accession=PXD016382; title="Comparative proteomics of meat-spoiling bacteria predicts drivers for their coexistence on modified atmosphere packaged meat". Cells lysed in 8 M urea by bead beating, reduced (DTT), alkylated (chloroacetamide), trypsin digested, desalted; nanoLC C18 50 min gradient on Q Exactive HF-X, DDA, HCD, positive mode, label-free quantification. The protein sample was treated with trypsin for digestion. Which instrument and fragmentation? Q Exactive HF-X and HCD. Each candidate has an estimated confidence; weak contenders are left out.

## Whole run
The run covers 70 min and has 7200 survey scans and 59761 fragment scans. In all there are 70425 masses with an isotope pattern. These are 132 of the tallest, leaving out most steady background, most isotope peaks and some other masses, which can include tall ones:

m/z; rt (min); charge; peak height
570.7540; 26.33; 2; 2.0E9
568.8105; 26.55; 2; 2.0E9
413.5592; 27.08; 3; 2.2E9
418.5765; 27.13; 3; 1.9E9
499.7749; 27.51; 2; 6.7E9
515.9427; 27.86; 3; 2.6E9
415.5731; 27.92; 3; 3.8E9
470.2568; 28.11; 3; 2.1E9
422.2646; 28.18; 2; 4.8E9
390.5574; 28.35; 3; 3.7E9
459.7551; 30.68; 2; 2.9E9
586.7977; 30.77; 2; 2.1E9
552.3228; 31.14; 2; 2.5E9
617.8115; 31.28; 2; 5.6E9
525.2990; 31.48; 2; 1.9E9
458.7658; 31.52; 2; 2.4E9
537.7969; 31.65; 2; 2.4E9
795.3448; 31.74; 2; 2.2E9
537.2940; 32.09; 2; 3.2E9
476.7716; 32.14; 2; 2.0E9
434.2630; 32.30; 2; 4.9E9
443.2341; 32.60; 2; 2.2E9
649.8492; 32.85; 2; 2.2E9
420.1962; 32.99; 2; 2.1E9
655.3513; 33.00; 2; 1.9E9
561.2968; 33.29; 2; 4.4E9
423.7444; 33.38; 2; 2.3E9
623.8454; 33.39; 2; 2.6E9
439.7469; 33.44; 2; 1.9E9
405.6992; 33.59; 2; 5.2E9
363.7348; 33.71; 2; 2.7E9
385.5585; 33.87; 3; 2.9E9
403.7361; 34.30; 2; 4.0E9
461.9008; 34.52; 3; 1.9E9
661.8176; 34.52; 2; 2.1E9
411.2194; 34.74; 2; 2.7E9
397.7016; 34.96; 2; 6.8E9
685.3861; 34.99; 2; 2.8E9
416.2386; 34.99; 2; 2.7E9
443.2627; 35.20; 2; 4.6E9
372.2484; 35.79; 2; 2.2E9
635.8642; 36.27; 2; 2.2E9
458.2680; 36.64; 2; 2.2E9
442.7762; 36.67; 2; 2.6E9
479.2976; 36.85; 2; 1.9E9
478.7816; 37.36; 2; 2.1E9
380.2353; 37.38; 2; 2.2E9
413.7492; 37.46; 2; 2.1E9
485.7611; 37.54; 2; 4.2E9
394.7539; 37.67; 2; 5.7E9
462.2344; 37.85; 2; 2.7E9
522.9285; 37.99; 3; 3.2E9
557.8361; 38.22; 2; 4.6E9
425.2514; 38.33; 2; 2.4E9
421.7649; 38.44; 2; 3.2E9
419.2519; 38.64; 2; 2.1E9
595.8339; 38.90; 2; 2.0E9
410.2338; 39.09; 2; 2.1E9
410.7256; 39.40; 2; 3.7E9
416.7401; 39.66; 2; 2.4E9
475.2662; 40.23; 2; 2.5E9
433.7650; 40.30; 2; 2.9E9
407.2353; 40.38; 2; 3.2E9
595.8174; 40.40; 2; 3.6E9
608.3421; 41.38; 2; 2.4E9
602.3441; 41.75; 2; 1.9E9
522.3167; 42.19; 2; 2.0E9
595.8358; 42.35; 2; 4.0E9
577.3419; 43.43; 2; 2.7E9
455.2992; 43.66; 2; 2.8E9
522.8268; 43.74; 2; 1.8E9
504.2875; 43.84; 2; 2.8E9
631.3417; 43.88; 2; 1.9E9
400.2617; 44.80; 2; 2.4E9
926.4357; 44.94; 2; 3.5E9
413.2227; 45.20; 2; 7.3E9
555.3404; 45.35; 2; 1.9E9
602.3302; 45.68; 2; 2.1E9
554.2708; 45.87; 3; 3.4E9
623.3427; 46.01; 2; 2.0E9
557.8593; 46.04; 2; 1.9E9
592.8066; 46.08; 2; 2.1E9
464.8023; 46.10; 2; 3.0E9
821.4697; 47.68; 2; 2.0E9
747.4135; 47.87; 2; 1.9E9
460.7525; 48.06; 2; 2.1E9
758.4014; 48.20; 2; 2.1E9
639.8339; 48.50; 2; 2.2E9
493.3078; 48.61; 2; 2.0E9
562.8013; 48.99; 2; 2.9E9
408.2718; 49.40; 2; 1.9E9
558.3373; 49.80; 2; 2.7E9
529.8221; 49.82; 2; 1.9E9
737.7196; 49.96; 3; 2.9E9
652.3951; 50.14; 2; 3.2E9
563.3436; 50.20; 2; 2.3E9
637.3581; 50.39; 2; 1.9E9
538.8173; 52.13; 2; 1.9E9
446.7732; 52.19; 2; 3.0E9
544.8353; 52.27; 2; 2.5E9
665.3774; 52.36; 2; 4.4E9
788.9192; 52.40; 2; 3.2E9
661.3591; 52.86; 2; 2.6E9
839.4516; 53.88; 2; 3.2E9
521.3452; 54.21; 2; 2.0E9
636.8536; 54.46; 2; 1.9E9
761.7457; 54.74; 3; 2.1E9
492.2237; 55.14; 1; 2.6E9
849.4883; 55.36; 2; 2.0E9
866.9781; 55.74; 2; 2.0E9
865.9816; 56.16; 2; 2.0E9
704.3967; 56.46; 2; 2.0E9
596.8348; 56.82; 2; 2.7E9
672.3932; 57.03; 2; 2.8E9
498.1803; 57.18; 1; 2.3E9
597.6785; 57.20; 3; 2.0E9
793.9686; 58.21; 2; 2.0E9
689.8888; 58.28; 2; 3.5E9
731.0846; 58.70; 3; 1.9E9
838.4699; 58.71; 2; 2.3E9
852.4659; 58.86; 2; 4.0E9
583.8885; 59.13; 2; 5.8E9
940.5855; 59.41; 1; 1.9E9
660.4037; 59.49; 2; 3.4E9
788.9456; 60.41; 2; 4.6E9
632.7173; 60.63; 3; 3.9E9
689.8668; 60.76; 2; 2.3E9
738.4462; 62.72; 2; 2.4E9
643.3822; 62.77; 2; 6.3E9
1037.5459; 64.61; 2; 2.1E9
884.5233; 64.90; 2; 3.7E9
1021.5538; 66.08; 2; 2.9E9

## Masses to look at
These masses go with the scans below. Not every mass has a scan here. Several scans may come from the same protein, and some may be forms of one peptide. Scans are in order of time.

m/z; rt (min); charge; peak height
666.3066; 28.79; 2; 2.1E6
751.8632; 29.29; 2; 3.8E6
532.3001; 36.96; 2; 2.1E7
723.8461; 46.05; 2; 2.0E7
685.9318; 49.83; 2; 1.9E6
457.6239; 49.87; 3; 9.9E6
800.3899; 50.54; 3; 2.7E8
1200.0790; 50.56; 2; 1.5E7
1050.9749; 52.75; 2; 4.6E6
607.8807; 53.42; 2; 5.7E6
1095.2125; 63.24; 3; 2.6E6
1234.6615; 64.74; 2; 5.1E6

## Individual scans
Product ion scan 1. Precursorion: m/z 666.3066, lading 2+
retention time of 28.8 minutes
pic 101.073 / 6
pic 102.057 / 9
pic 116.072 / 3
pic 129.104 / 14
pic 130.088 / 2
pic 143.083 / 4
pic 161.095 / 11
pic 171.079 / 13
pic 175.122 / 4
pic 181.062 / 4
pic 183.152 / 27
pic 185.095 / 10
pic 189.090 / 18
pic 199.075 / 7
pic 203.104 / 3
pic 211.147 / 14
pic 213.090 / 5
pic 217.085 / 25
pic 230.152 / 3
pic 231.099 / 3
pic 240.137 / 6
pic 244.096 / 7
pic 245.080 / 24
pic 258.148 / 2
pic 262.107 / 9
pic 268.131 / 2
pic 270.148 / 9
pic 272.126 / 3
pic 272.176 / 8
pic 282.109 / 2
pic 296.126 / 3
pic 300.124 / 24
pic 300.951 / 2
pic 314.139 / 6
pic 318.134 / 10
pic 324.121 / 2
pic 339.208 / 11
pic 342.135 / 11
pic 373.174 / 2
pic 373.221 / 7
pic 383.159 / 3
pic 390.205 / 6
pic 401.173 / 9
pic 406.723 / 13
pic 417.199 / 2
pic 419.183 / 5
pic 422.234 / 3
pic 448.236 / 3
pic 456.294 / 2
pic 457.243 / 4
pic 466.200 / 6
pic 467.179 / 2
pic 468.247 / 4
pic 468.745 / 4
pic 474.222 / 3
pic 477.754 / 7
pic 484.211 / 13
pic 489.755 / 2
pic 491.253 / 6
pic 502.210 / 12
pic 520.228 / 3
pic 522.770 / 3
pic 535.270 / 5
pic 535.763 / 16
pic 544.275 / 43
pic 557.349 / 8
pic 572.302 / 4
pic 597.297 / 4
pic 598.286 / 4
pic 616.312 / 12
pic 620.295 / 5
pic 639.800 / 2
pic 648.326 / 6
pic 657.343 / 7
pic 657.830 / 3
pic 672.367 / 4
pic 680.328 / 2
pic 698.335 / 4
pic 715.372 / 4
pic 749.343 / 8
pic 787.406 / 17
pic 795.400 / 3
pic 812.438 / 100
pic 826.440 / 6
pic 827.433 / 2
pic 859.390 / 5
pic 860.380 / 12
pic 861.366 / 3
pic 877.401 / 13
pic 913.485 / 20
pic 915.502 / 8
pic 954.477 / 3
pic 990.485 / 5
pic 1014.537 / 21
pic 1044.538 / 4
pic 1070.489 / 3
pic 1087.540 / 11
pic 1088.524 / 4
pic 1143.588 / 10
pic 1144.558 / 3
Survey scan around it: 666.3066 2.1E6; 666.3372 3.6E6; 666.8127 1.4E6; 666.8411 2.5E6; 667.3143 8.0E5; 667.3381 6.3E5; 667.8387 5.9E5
Assignments:
m/z 262.107: y2
m/z 390.205: y3
m/z 491.253: y4
m/z 620.295: y5
m/z 749.343: y6
m/z 877.401: y7
m/z 990.485: y8
m/z 1087.540: y9
m/z 544.275: y9++
m/z 245.080: b2
m/z 342.135: b3
m/z 535.763: b9++
m/z 244.096: y2-H2O
m/z 373.174: y3-NH3
m/z 474.222: y4-NH3
m/z 859.390: y7-H2O
m/z 860.380: y7-NH3
m/z 535.270: y9-H2O++
m/z 324.121: b3-H2O
m/z 217.085: a2
m/z 314.139: a3
m/z 339.208: internal PIQ
m/z 597.297: internal PIQEE
m/z 101.073: immonium Q
m/z 102.057: immonium E
Best hit: DEPIQEETKQD
Assignment confidence: 90%
Source protein: DNA-directed RNA polymerase subunit beta (rpoB, A0A1D2JV75)
Probably co-isolated: TSETTPVNETPR/2 at m/z 666.33, with y1 175.122, b2 189.090, y2 272.176, b3 318.134, b4 419.183, y5 616.312, y7 812.438, y8 913.485, y9 1014.537, y10 1143.588

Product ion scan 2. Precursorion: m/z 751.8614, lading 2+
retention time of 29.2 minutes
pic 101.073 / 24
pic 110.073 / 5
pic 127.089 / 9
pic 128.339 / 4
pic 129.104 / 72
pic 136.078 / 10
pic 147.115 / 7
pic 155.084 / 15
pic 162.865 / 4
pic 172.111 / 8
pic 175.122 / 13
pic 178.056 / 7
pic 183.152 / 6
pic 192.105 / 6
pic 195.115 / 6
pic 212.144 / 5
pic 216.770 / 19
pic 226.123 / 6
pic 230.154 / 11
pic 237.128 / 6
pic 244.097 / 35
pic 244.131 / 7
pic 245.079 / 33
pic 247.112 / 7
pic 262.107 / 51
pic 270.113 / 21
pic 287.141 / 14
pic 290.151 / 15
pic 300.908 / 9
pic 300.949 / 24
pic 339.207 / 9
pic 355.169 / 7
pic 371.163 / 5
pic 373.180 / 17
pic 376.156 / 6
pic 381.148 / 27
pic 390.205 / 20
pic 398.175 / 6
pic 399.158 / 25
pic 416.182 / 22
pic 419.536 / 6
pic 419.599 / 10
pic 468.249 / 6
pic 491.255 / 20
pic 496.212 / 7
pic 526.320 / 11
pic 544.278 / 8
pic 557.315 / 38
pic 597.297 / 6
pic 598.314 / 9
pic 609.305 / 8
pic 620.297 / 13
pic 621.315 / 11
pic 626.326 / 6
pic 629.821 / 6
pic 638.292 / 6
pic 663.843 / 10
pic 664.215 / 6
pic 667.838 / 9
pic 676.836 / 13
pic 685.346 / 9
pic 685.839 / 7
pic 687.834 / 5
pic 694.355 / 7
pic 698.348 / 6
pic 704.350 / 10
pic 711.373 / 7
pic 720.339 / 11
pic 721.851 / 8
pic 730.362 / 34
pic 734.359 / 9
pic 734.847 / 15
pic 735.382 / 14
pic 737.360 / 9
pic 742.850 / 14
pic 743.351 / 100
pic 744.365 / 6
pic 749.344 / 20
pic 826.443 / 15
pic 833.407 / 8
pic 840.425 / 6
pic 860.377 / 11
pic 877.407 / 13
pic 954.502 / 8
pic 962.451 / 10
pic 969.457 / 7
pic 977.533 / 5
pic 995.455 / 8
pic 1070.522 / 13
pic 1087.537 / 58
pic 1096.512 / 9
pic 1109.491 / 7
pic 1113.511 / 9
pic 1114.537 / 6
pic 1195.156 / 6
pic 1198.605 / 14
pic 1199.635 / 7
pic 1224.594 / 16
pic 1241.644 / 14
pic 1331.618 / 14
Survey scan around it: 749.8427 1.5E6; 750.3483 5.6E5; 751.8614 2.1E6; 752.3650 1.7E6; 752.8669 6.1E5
Relative to scan 1, the neutral mass is about 171.11 Da heavier. The peaks in common include that scan's y2, y3, y4, y5, y6, y7, y9 and y9++. Shifted by that mass, divided by the ion's charge: that scan's b2 to 416.182 (b3 here), b9++ to 621.315 (b10++ here).
Assignments:
m/z 262.107: y2
m/z 390.205: y3
m/z 491.255: y4
m/z 620.297: y5
m/z 749.344: y6
m/z 877.407: y7
m/z 1087.537: y9
m/z 544.278: y9++
m/z 1331.618: y11
m/z 172.111: b1
m/z 287.141: b2
m/z 416.182: b3
m/z 626.326: b5
m/z 621.315: b10++
m/z 685.346: b11++
m/z 244.097: y2-H2O
m/z 245.079: y2-NH3
m/z 373.180: y3-NH3
m/z 860.377: y7-NH3
m/z 1070.522: y9-NH3
m/z 270.113: b2-NH3
m/z 398.175: b3-H2O
m/z 399.158: b3-NH3
m/z 496.212: b4-NH3
m/z 609.305: b5-NH3
m/z 737.360: b6-NH3
m/z 995.455: b8-NH3
m/z 1224.594: b10-NH3
m/z 676.836: b11-NH3++
m/z 742.850: p-H2O++
m/z 743.351: p-NH3++
m/z 339.207: internal PIQ
m/z 468.249: internal EPIQ
m/z 597.297: internal PIQEE
m/z 698.348: internal PIQEET
m/z 101.073: immonium Q
Best hit: [Carbamyl]-KDEPIQEETKQD
Assignment confidence: 90%
Source protein: DNA-directed RNA polymerase subunit beta (rpoB, A0A1D2JV75)

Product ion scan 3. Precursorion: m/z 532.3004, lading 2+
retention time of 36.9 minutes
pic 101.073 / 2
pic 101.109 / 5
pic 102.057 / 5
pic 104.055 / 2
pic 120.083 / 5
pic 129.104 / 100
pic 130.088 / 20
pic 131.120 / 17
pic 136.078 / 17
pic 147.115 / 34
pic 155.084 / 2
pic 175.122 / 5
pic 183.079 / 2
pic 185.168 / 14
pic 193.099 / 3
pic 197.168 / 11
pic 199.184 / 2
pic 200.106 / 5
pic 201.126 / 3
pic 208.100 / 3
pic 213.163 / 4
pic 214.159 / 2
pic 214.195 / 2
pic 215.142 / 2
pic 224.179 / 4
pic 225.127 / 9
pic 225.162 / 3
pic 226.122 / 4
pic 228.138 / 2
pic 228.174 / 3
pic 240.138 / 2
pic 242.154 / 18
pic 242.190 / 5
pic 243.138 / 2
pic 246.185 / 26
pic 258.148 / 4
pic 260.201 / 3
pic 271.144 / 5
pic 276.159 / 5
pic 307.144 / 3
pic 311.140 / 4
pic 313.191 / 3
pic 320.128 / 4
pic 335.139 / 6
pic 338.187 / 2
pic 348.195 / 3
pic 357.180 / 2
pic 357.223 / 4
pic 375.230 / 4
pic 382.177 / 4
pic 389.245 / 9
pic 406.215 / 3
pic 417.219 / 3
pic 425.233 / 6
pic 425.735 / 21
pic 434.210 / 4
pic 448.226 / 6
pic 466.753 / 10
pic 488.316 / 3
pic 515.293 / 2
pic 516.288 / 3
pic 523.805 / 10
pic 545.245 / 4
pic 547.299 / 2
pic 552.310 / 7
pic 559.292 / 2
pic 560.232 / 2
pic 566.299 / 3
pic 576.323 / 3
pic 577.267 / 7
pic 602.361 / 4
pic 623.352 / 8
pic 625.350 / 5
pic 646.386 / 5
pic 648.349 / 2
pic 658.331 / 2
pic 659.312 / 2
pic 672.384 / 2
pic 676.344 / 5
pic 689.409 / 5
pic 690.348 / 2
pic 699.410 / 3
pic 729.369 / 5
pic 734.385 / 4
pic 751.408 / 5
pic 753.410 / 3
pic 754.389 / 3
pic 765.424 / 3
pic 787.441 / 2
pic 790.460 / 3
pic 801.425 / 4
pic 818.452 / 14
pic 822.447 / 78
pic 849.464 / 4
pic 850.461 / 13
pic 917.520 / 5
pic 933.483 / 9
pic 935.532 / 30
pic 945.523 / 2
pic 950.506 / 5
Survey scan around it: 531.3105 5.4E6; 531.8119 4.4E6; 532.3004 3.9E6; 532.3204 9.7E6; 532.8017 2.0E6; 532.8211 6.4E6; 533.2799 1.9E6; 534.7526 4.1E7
Assignments:
m/z 147.115: y1
m/z 276.159: y2
m/z 389.245: y3
m/z 552.310: y4
m/z 623.352: y5
m/z 751.408: y6
m/z 822.447: y7
m/z 950.506: y8
m/z 242.154: b2
m/z 313.191: b3
m/z 129.104: y1-H2O
m/z 130.088: y1-NH3
m/z 258.148: y2-H2O
m/z 734.385: y6-NH3
m/z 933.483: y8-NH3
m/z 466.753: y8-H2O++
m/z 225.127: b2-NH3
m/z 658.331: b6-NH3
m/z 214.159: a2
m/z 271.144: internal AQA
m/z 348.195: internal AYL
m/z 434.210: internal AQAY
m/z 101.073: immonium Q
m/z 101.109: immonium K
m/z 102.057: immonium E
m/z 136.078: immonium Y
Best hit: IQAQAYLEK
Assignment confidence: 99%
Source protein: GNAT family N-acetyltransferase (CNY62_05155, A0A1D2LNK5)

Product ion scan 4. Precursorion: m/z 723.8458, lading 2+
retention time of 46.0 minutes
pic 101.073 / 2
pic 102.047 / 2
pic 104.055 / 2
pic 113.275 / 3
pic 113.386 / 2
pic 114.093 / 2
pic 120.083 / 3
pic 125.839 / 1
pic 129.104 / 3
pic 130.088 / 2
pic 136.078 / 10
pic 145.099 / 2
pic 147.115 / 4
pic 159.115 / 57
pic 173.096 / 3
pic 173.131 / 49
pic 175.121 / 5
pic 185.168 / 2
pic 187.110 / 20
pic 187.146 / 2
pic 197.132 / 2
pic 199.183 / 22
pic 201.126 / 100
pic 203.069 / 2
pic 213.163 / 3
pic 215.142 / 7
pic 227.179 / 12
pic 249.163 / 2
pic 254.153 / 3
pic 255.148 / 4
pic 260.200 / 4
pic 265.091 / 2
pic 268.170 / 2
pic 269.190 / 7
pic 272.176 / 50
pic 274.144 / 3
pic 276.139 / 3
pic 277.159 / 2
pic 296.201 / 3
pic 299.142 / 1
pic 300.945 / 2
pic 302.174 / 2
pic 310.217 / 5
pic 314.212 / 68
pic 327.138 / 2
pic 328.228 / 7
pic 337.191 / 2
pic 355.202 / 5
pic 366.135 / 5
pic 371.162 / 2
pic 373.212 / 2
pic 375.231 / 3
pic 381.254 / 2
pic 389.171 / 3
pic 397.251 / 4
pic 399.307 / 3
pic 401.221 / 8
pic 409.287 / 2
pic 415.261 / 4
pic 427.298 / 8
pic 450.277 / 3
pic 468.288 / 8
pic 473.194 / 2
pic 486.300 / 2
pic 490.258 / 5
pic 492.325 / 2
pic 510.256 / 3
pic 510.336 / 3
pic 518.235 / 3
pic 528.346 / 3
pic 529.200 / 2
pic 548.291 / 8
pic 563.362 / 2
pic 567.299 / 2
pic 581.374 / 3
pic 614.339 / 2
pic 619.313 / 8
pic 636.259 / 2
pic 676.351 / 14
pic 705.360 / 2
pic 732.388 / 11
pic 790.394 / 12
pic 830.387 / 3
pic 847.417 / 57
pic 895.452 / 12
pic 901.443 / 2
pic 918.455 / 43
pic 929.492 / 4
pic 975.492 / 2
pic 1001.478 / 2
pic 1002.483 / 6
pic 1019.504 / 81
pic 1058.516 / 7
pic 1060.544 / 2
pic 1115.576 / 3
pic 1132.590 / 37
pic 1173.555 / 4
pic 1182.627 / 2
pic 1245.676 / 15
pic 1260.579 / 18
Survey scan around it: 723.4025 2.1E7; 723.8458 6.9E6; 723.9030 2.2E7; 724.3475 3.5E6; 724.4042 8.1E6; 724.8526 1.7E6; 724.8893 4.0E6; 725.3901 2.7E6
Assignments:
m/z 147.115: y1
m/z 260.200: y2
m/z 375.231: y3
m/z 490.258: y4
m/z 732.388: y6
m/z 895.452: y7
m/z 1058.516: y8
m/z 1173.555: y9
m/z 1260.579: y10
m/z 187.110: b2
m/z 274.144: b3
m/z 389.171: b4
m/z 129.104: y1-H2O
m/z 130.088: y1-NH3
m/z 371.162: b4-H2O
m/z 159.115: a2
m/z 136.078: immonium Y
Best hit: SVSDYYLEDDIK
Assignment confidence: 99%
Source protein: GNAT family N-acetyltransferase (CNY62_05155, A0A1D2LNK5)
Probably co-isolated: TVIITAGNGAFEPR/2 at m/z 723.40, with y1 175.121, b2 201.126, y2 272.176, b3 314.212, y3 401.221, b4 427.298, b5 528.346, y4 548.291, y6 676.351, y7 790.394, y8 847.417, y9 918.455, y10 1019.504, y11 1132.590, y12 1245.676

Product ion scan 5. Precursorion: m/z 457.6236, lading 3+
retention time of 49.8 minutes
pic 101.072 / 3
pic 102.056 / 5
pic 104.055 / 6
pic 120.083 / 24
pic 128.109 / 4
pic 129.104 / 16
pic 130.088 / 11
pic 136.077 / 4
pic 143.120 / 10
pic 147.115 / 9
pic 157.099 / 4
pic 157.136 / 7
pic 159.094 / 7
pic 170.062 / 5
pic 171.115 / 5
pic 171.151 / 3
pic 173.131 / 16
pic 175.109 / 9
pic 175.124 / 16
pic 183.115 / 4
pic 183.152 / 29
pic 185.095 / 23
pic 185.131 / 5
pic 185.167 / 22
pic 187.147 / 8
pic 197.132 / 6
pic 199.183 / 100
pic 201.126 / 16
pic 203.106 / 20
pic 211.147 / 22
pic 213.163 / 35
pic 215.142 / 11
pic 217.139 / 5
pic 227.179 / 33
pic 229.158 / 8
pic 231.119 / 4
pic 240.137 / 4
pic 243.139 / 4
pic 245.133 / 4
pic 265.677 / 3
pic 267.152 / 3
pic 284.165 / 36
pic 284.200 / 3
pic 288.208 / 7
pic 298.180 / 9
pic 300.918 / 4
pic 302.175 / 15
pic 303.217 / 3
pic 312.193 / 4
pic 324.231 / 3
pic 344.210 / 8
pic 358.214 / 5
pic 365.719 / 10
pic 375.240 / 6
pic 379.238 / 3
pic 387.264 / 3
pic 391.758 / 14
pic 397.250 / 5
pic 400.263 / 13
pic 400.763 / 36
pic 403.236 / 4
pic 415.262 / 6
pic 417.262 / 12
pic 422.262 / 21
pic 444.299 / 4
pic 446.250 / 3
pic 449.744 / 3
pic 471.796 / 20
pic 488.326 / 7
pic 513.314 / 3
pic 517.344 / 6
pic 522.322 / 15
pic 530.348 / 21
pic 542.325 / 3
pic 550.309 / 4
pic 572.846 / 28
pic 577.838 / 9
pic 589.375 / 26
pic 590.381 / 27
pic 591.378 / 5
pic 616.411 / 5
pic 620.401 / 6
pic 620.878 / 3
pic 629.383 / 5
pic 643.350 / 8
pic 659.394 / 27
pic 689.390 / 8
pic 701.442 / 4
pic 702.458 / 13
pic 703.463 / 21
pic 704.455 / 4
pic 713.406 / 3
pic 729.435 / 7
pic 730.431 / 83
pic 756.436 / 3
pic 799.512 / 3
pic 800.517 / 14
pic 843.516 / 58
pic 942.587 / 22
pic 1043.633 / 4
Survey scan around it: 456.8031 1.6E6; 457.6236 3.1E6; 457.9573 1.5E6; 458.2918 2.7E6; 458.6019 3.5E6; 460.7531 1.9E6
Assignments:
m/z 303.217: y2
m/z 417.262: y3
m/z 530.348: y4
m/z 265.677: y4++
m/z 659.394: y5
m/z 730.431: y6
m/z 365.719: y6++
m/z 843.516: y7
m/z 422.262: y7++
m/z 942.587: y8
m/z 471.796: y8++
m/z 1043.633: y9
m/z 522.322: y9++
m/z 572.846: y10++
m/z 629.383: y11++
m/z 227.179: b2
m/z 713.406: y6-NH3
m/z 620.878: y11-NH3++
m/z 199.183: a2
m/z 284.165: internal TTV-H2O
m/z 284.200: internal VIA
m/z 302.175: internal TTV
m/z 415.262: internal LTTV
m/z 102.056: immonium E
Best hit: LLTTVIAEINKR
Assignment confidence: 99%
Source protein: GNAT family N-acetyltransferase (CNY62_05155, A0A1D2LNK5)

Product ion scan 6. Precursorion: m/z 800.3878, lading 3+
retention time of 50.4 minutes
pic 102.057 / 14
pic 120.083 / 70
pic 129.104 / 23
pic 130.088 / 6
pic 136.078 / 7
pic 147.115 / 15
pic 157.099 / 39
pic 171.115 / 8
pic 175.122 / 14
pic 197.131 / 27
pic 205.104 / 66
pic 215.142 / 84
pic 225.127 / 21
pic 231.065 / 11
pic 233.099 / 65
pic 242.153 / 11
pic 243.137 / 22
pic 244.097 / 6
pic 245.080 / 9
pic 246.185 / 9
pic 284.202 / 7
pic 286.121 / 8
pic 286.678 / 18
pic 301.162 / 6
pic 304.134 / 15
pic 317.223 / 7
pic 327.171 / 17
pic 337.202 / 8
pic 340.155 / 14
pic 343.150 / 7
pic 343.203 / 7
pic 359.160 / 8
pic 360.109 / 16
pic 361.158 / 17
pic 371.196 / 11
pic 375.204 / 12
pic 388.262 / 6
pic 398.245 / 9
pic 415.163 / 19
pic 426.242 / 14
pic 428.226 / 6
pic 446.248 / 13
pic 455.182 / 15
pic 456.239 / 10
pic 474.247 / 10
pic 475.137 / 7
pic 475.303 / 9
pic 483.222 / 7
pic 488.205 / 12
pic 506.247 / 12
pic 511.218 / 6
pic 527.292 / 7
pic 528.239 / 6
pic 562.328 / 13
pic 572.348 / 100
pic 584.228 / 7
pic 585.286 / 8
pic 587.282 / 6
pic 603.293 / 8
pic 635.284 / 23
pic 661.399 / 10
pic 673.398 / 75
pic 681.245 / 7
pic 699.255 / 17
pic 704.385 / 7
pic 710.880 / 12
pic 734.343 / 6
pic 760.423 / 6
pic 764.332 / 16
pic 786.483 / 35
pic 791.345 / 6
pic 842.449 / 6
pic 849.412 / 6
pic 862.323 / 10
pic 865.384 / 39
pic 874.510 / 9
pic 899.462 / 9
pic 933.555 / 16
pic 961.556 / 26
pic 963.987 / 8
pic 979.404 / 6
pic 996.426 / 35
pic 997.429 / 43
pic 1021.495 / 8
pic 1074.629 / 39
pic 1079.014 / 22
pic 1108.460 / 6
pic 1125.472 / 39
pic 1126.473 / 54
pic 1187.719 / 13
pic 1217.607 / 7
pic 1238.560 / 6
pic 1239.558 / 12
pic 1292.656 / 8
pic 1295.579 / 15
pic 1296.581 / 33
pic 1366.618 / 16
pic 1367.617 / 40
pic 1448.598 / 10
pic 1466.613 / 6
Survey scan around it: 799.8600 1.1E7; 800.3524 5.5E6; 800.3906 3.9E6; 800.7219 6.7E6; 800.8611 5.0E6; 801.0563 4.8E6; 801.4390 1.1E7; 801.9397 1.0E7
Assignments:
m/z 147.115: y1
m/z 246.185: y2
m/z 317.223: y3
m/z 388.262: y4
m/z 572.348: y6
m/z 286.678: y6++
m/z 673.398: y7
m/z 337.202: y7++
m/z 786.483: y8
m/z 933.555: y9
m/z 1292.656: y12
m/z 710.880: y13++
m/z 899.462: y16++
m/z 963.987: y17++
m/z 1021.495: y18++
m/z 1079.014: y19++
m/z 243.137: b2
m/z 979.404: b8
m/z 1466.613: b12
m/z 129.104: y1-H2O
m/z 130.088: y1-NH3
m/z 225.127: b2-H2O
m/z 340.155: b3-H2O
m/z 455.182: b4-H2O
m/z 584.228: b5-H2O
m/z 699.255: b6-H2O
m/z 862.323: b7-H2O
m/z 1448.598: b12-H2O
m/z 102.057: a1
m/z 215.142: a2
m/z 242.153: internal AAV
m/z 327.171: internal PSAA
m/z 343.203: internal VKD
m/z 359.160: internal KDD
m/z 360.109: internal DDE
m/z 426.242: internal PSAAV
m/z 475.137: internal DDED
m/z 488.205: internal KDDE
m/z 120.083: immonium F
m/z 136.078: immonium Y
Best hit: ELDDEDYVKDDEFLTPSAAVK
Assignment confidence: 99%
Source protein: DNA-directed RNA polymerase subunit beta (rpoB, A0A1D2JV75)
Probably co-isolated: TMAGLEMTEEMAER/2 at m/z 799.86, with y1 175.122, b2 233.099, b4 361.158, y3 375.204, b5 474.247, y4 506.247, b6 603.293, y6 764.332, y7 865.384, y8 996.426, y9 1125.472, y10 1238.560, y11 1295.579, y12 1366.618

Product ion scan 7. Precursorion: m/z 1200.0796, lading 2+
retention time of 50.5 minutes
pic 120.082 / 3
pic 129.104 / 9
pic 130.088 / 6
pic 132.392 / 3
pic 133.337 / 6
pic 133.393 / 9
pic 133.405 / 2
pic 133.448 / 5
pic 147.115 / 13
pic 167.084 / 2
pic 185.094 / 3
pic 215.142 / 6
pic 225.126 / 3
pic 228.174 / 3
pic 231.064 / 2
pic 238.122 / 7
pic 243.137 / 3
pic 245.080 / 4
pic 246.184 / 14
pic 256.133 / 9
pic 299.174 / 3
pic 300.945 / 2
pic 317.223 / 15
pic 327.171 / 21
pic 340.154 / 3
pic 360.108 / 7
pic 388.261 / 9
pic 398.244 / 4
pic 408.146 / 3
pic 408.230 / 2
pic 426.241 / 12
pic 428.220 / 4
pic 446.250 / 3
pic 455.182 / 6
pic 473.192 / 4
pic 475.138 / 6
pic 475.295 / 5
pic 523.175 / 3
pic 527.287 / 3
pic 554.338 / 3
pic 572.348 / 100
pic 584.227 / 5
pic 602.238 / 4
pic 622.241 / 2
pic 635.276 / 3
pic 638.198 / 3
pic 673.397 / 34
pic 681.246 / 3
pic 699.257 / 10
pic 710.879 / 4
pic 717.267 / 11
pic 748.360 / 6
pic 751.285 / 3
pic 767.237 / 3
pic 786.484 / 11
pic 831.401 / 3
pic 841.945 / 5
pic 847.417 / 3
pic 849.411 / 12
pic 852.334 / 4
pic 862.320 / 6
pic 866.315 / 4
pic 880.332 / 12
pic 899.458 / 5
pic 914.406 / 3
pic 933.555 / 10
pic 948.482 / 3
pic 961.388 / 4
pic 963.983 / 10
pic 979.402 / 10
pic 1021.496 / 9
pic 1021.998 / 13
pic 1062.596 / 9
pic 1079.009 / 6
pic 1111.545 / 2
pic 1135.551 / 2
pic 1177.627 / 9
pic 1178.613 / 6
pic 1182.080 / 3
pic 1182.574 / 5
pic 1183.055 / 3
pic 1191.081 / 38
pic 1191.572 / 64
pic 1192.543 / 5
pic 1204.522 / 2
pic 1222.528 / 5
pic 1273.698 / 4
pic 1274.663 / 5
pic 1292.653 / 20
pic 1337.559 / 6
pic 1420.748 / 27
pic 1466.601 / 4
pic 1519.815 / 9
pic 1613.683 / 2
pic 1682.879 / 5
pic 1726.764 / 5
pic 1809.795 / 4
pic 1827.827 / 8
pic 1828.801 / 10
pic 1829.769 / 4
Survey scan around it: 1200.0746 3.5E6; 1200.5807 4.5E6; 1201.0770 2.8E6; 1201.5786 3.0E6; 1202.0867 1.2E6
The same neutral mass as scan 6, at another charge and at about the same time. Recurring here: scan 6's y8, y9, y12, y13++, y16++, y17++, y18++ and y19++.
Assignments:
m/z 147.115: y1
m/z 246.184: y2
m/z 317.223: y3
m/z 388.261: y4
m/z 475.295: y5
m/z 572.348: y6
m/z 673.397: y7
m/z 786.484: y8
m/z 933.555: y9
m/z 1062.596: y10
m/z 1177.627: y11
m/z 1292.653: y12
m/z 1420.748: y13
m/z 710.879: y13++
m/z 1519.815: y14
m/z 1682.879: y15
m/z 841.945: y15++
m/z 899.458: y16++
m/z 963.983: y17++
m/z 1021.496: y18++
m/z 1079.009: y19++
m/z 1135.551: y20++
m/z 243.137: b2
m/z 473.192: b4
m/z 602.238: b5
m/z 717.267: b6
m/z 880.332: b7
m/z 979.402: b8
m/z 1222.528: b10
m/z 1337.559: b11
m/z 1466.601: b12
m/z 1613.683: b13
m/z 1726.764: b14
m/z 914.406: b15++
m/z 129.104: y1-H2O
m/z 130.088: y1-NH3
m/z 228.174: y2-H2O
m/z 554.338: y6-H2O
m/z 225.126: b2-H2O
m/z 340.154: b3-H2O
m/z 455.182: b4-H2O
m/z 584.227: b5-H2O
m/z 699.257: b6-H2O
m/z 862.320: b7-H2O
m/z 961.388: b8-H2O
m/z 1204.522: b10-H2O
m/z 1809.795: b15-H2O
m/z 215.142: a2
m/z 852.334: a7
m/z 1191.081: p-H2O++
m/z 1191.572: p-NH3++
m/z 167.084: internal PS-H2O
m/z 185.094: internal PS
m/z 231.064: internal DD
m/z 238.122: internal PSA-H2O
m/z 245.080: internal DE
m/z 256.133: internal PSA
m/z 327.171: internal PSAA
m/z 360.108: internal DDE
m/z 408.146: internal EDY
m/z 426.241: internal PSAAV
m/z 475.138: internal DDED
m/z 523.175: internal DEDY
m/z 120.082: immonium F
m/z 1021.998: y18++ iso1
Best hit: ELDDEDYVKDDEFLTPSAAVK
Assignment confidence: 99%
Source protein: DNA-directed RNA polymerase subunit beta (rpoB, A0A1D2JV75)

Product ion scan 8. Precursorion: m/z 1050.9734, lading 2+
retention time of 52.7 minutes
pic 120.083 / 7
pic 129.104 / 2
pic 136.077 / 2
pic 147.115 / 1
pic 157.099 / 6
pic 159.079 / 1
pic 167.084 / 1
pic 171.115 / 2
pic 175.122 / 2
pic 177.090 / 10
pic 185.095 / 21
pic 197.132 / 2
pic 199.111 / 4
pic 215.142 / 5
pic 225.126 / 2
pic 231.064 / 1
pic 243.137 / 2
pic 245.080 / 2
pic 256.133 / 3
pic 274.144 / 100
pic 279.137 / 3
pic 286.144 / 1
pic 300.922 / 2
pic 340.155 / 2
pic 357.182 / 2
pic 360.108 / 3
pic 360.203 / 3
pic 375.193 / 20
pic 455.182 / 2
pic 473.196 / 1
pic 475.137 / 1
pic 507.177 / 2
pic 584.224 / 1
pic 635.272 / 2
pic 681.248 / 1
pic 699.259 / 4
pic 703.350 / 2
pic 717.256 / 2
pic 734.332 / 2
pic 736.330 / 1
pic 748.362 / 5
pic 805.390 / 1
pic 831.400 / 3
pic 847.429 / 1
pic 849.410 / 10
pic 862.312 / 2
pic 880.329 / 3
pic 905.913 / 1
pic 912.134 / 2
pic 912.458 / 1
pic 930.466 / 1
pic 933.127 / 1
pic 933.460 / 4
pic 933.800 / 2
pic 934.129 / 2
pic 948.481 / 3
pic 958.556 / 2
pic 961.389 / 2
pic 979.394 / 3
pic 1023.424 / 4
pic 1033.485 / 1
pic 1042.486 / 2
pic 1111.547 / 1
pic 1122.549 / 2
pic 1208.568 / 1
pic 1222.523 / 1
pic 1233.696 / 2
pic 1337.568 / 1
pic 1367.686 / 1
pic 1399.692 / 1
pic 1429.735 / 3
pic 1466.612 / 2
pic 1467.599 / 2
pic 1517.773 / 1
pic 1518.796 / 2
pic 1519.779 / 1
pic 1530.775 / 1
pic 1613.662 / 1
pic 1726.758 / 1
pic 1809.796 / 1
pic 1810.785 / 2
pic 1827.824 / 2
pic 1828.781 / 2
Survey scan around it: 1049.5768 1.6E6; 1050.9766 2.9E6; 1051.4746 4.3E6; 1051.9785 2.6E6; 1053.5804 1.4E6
Compared with scan 6, this peptide measures about 298.21 Da lighter. Shared peaks include scan 6's b2, b8 and b12. Moved by the same mass: that scan's y6 to 274.144 (y3 here), y7 to 375.193 (y4 here).
Assignments:
m/z 177.090: y2
m/z 274.144: y3
m/z 375.193: y4
m/z 1122.549: y10
m/z 243.137: b2
m/z 473.196: b4
m/z 717.256: b6
m/z 880.329: b7
m/z 979.394: b8
m/z 1222.523: b10
m/z 1337.568: b11
m/z 1466.612: b12
m/z 1613.662: b13
m/z 1726.758: b14
m/z 1827.824: b15
m/z 159.079: y2-H2O
m/z 256.133: y3-H2O
m/z 357.182: y4-H2O
m/z 225.126: b2-H2O
m/z 340.155: b3-H2O
m/z 455.182: b4-H2O
m/z 584.224: b5-H2O
m/z 699.259: b6-H2O
m/z 862.312: b7-H2O
m/z 961.389: b8-H2O
m/z 1809.796: b15-H2O
m/z 1810.785: b15-NH3
m/z 215.142: a2
m/z 157.099: internal PS-CO
m/z 167.084: internal PS-H2O
m/z 171.115: internal TP-CO
m/z 185.095: internal PS
m/z 199.111: internal TP
m/z 231.064: internal DD
m/z 245.080: internal DE
m/z 286.144: internal TPS
m/z 360.108: internal DDE
m/z 475.137: internal DDED
m/z 507.177: internal DDEF
m/z 120.083: immonium F
m/z 136.077: immonium Y
Best hit: ELDDEDYVKDDEFLTPSA
Assignment confidence: 99%
Source protein: DNA-directed RNA polymerase subunit beta (rpoB, A0A1D2JV75)

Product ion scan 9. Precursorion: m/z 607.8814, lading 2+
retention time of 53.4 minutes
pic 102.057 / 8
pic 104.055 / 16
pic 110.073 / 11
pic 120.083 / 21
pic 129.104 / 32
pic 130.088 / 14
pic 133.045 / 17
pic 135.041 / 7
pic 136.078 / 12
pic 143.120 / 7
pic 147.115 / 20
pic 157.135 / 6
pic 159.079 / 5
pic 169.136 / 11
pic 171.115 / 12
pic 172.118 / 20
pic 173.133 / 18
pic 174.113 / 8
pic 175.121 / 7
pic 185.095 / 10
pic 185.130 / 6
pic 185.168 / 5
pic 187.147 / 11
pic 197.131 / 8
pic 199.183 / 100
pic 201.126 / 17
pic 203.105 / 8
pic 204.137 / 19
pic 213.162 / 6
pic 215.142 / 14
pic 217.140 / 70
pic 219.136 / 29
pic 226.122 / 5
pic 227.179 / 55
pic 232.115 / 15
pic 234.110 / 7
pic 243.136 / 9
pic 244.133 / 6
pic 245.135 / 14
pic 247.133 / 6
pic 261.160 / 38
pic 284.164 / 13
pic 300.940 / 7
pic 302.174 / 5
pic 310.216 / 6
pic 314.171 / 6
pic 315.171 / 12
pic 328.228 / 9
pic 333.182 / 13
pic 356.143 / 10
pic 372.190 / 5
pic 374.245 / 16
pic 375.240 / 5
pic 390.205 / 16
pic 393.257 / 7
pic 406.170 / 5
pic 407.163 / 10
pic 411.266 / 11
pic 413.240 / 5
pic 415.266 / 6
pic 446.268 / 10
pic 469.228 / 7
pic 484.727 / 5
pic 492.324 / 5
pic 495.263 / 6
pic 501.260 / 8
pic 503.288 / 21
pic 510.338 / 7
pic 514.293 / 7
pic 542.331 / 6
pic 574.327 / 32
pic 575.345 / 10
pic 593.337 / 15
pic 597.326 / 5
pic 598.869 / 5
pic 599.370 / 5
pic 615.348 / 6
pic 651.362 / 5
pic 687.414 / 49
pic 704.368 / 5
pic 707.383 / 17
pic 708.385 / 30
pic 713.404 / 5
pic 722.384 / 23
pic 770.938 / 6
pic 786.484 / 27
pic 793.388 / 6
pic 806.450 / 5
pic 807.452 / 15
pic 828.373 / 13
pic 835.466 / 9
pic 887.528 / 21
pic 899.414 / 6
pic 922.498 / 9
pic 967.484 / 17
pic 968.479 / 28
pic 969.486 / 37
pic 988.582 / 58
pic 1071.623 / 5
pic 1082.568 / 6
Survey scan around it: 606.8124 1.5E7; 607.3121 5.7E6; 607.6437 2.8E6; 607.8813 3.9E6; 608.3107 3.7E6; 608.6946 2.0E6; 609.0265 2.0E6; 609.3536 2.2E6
Against scan 5, the neutral mass is about 156.10 Da lighter. Recurring here: that scan's b2. Shifted by that mass: that scan's y2 to 147.115 (y1 here), y3 to 261.160 (y2 here), y4 to 374.245 (y3 here), y5 to 503.288 (y4 here), y6 to 574.327 (y5 here).
Assignments:
m/z 147.115: y1
m/z 261.160: y2
m/z 374.245: y3
m/z 503.288: y4
m/z 574.327: y5
m/z 687.414: y6
m/z 786.484: y7
m/z 887.528: y8
m/z 988.582: y9
m/z 227.179: b2
m/z 328.228: b3
m/z 129.104: y1-H2O
m/z 130.088: y1-NH3
m/z 244.133: y2-NH3
m/z 542.331: y10-H2O++
m/z 310.216: b3-H2O
m/z 411.266: b4-H2O
m/z 510.338: b5-H2O
m/z 199.183: a2
m/z 598.869: p-H2O++
m/z 599.370: p-NH3++
m/z 284.164: internal TTV-H2O
m/z 302.174: internal TTV
m/z 102.057: immonium E
Best hit: LLTTVIAEINK
Assignment confidence: 99%
Source protein: GNAT family N-acetyltransferase (CNY62_05155, A0A1D2LNK5)
Probably co-isolated: MSHISTGGGASLEFIEGK/3 at m/z 607.64, with y2 204.137, y3 333.182, b3 356.143, y4 446.268, b4 469.228, y5 593.337, y6 722.384, y7 835.466, b10 899.414, y8 922.498

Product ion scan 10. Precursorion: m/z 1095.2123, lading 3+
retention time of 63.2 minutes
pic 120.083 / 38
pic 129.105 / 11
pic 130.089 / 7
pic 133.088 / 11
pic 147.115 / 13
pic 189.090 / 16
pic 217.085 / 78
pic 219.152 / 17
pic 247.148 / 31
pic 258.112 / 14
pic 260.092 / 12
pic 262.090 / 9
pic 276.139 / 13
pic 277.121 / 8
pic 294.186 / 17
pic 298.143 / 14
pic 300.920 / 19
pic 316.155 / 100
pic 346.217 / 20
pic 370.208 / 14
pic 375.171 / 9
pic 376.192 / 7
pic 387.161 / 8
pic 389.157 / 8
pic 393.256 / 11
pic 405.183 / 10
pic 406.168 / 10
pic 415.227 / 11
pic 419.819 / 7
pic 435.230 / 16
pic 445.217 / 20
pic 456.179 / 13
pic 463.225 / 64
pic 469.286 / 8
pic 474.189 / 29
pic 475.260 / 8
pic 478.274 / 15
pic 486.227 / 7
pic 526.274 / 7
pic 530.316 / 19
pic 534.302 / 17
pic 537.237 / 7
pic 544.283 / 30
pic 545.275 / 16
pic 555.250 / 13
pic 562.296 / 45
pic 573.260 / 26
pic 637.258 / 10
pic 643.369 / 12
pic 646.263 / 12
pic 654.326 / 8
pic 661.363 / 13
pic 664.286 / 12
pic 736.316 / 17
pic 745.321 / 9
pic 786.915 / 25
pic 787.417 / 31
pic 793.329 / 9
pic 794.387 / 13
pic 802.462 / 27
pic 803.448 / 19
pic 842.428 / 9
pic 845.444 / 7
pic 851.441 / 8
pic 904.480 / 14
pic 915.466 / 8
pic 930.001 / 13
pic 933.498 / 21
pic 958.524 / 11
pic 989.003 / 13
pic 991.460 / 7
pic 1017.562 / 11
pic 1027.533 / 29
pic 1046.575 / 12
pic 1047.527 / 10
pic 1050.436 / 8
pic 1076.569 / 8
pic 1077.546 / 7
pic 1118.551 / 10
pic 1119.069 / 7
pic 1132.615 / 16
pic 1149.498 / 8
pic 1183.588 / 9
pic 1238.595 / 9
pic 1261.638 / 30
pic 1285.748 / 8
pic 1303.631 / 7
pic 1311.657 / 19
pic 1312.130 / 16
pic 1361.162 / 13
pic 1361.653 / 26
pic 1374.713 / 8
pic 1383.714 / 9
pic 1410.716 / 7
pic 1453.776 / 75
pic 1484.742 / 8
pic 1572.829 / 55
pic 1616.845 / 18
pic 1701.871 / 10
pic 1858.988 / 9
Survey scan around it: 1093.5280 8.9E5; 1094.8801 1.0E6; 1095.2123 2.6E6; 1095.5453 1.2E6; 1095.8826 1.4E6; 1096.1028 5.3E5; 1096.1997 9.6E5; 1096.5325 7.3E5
Assignments:
m/z 147.115: y1
m/z 294.186: y2
m/z 393.256: y3
m/z 530.316: y4
m/z 904.480: y7
m/z 1017.562: y8
m/z 1261.638: y10
m/z 1374.713: y11
m/z 1572.829: y13
m/z 786.915: y13++
m/z 1701.871: y14
m/z 851.441: y14++
m/z 915.466: y15++
m/z 989.003: y16++
m/z 1118.551: y18++
m/z 1361.162: y22++
m/z 1410.716: y23++
m/z 217.085: b2
m/z 316.155: b3
m/z 463.225: b4
m/z 562.296: b5
m/z 661.363: b6
m/z 1047.527: b9
m/z 129.105: y1-H2O
m/z 130.089: y1-NH3
m/z 842.428: y14-H2O++
m/z 1238.595: y20-NH3++
m/z 298.143: b3-H2O
m/z 445.217: b4-H2O
m/z 544.283: b5-H2O
m/z 189.090: a2
m/z 435.230: a4
m/z 534.302: a5
m/z 219.152: internal VF-CO
m/z 247.148: internal VF
m/z 258.112: internal EQ
m/z 262.090: internal TC[Carbamidomethyl]
m/z 276.139: internal FQ
m/z 346.217: internal VFV
m/z 375.171: internal LTC[Carbamidomethyl]
m/z 376.192: internal EVF
m/z 405.183: internal FQE
m/z 475.260: internal EVFV
m/z 486.227: internal VEQE
m/z 120.083: immonium F
m/z 787.417: y13++ iso1
m/z 1361.653: y22++ iso1
Best hit: SEVFVVEQEC[Carbamidomethyl]VFQEPTIEDLTC[Carbamidomethyl]LHVFK selected as M+1
Assignment confidence: 95%
Source protein: GNAT family N-acetyltransferase (CNY62_05155, A0A1D2LNK5)

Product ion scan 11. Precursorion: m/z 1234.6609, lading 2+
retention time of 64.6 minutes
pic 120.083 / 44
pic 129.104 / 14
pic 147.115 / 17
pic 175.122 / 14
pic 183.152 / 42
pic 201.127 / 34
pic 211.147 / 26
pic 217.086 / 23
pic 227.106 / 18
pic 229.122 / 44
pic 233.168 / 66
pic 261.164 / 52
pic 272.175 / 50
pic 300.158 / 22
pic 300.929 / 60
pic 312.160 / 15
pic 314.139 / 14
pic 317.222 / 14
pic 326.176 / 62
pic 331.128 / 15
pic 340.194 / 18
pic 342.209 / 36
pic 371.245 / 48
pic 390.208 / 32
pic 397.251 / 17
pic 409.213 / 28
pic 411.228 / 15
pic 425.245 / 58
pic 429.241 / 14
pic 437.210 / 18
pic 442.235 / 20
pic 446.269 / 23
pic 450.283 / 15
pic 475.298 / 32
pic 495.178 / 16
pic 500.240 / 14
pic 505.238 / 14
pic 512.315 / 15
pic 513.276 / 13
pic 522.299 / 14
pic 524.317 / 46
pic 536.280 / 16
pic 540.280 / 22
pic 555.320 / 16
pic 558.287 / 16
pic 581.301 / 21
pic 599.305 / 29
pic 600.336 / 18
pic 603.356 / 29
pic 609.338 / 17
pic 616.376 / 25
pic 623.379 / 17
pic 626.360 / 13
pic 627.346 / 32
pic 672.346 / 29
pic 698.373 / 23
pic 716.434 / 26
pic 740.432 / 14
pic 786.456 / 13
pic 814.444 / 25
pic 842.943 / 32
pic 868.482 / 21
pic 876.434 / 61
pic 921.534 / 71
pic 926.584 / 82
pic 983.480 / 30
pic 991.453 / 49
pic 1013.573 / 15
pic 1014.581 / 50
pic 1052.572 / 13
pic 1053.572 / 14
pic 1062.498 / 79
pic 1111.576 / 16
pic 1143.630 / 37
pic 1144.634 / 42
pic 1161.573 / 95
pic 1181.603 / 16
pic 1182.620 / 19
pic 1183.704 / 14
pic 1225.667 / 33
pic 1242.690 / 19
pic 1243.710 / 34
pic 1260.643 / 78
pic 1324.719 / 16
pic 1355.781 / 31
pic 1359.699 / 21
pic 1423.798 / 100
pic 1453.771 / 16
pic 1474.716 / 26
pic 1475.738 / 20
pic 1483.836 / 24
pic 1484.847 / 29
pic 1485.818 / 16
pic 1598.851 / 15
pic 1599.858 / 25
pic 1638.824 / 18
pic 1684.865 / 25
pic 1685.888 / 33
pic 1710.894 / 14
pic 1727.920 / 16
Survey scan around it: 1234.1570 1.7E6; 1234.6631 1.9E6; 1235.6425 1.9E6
Assignments: no ion series assigned
Best hit: no confident match

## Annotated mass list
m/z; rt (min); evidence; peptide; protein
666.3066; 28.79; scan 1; DEPIQEETKQD; rpoB
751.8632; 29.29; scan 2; [Carbamyl]-KDEPIQEETKQD; rpoB
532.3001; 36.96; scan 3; IQAQAYLEK; GNAT family N-acetyltransferase (A0A1D2LNK5)
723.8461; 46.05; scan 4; SVSDYYLEDDIK; GNAT family N-acetyltransferase (A0A1D2LNK5)
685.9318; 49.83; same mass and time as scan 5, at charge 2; LLTTVIAEINKR; GNAT family N-acetyltransferase (A0A1D2LNK5)
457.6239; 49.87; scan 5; LLTTVIAEINKR; GNAT family N-acetyltransferase (A0A1D2LNK5)
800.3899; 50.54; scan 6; ELDDEDYVKDDEFLTPSAAVK; rpoB
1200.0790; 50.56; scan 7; ELDDEDYVKDDEFLTPSAAVK; rpoB
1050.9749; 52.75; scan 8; ELDDEDYVKDDEFLTPSA; rpoB
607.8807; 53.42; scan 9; LLTTVIAEINK; GNAT family N-acetyltransferase (A0A1D2LNK5)
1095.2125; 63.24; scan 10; SEVFVVEQEC[Carbamidomethyl]VFQEPTIEDLTC[Carbamidomethyl]LHVFK selected as M+1; GNAT family N-acetyltransferase (A0A1D2LNK5)
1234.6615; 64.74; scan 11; unassigned; -

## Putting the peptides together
- Scans 1, 2, 6, 7 and 8: 4 peptides of DNA-directed RNA polymerase subunit beta (rpoB, A0A1D2JV75). These scans cover residues 1154-1186 of its 1186 residues.
- Scans 3, 4, 5, 9 and 10: 5 peptides of GNAT family N-acetyltransferase (CNY62_05155, A0A1D2LNK5). These scans cover residues 25-51, 91-102, 110-118 and 127-138 of its 144 residues.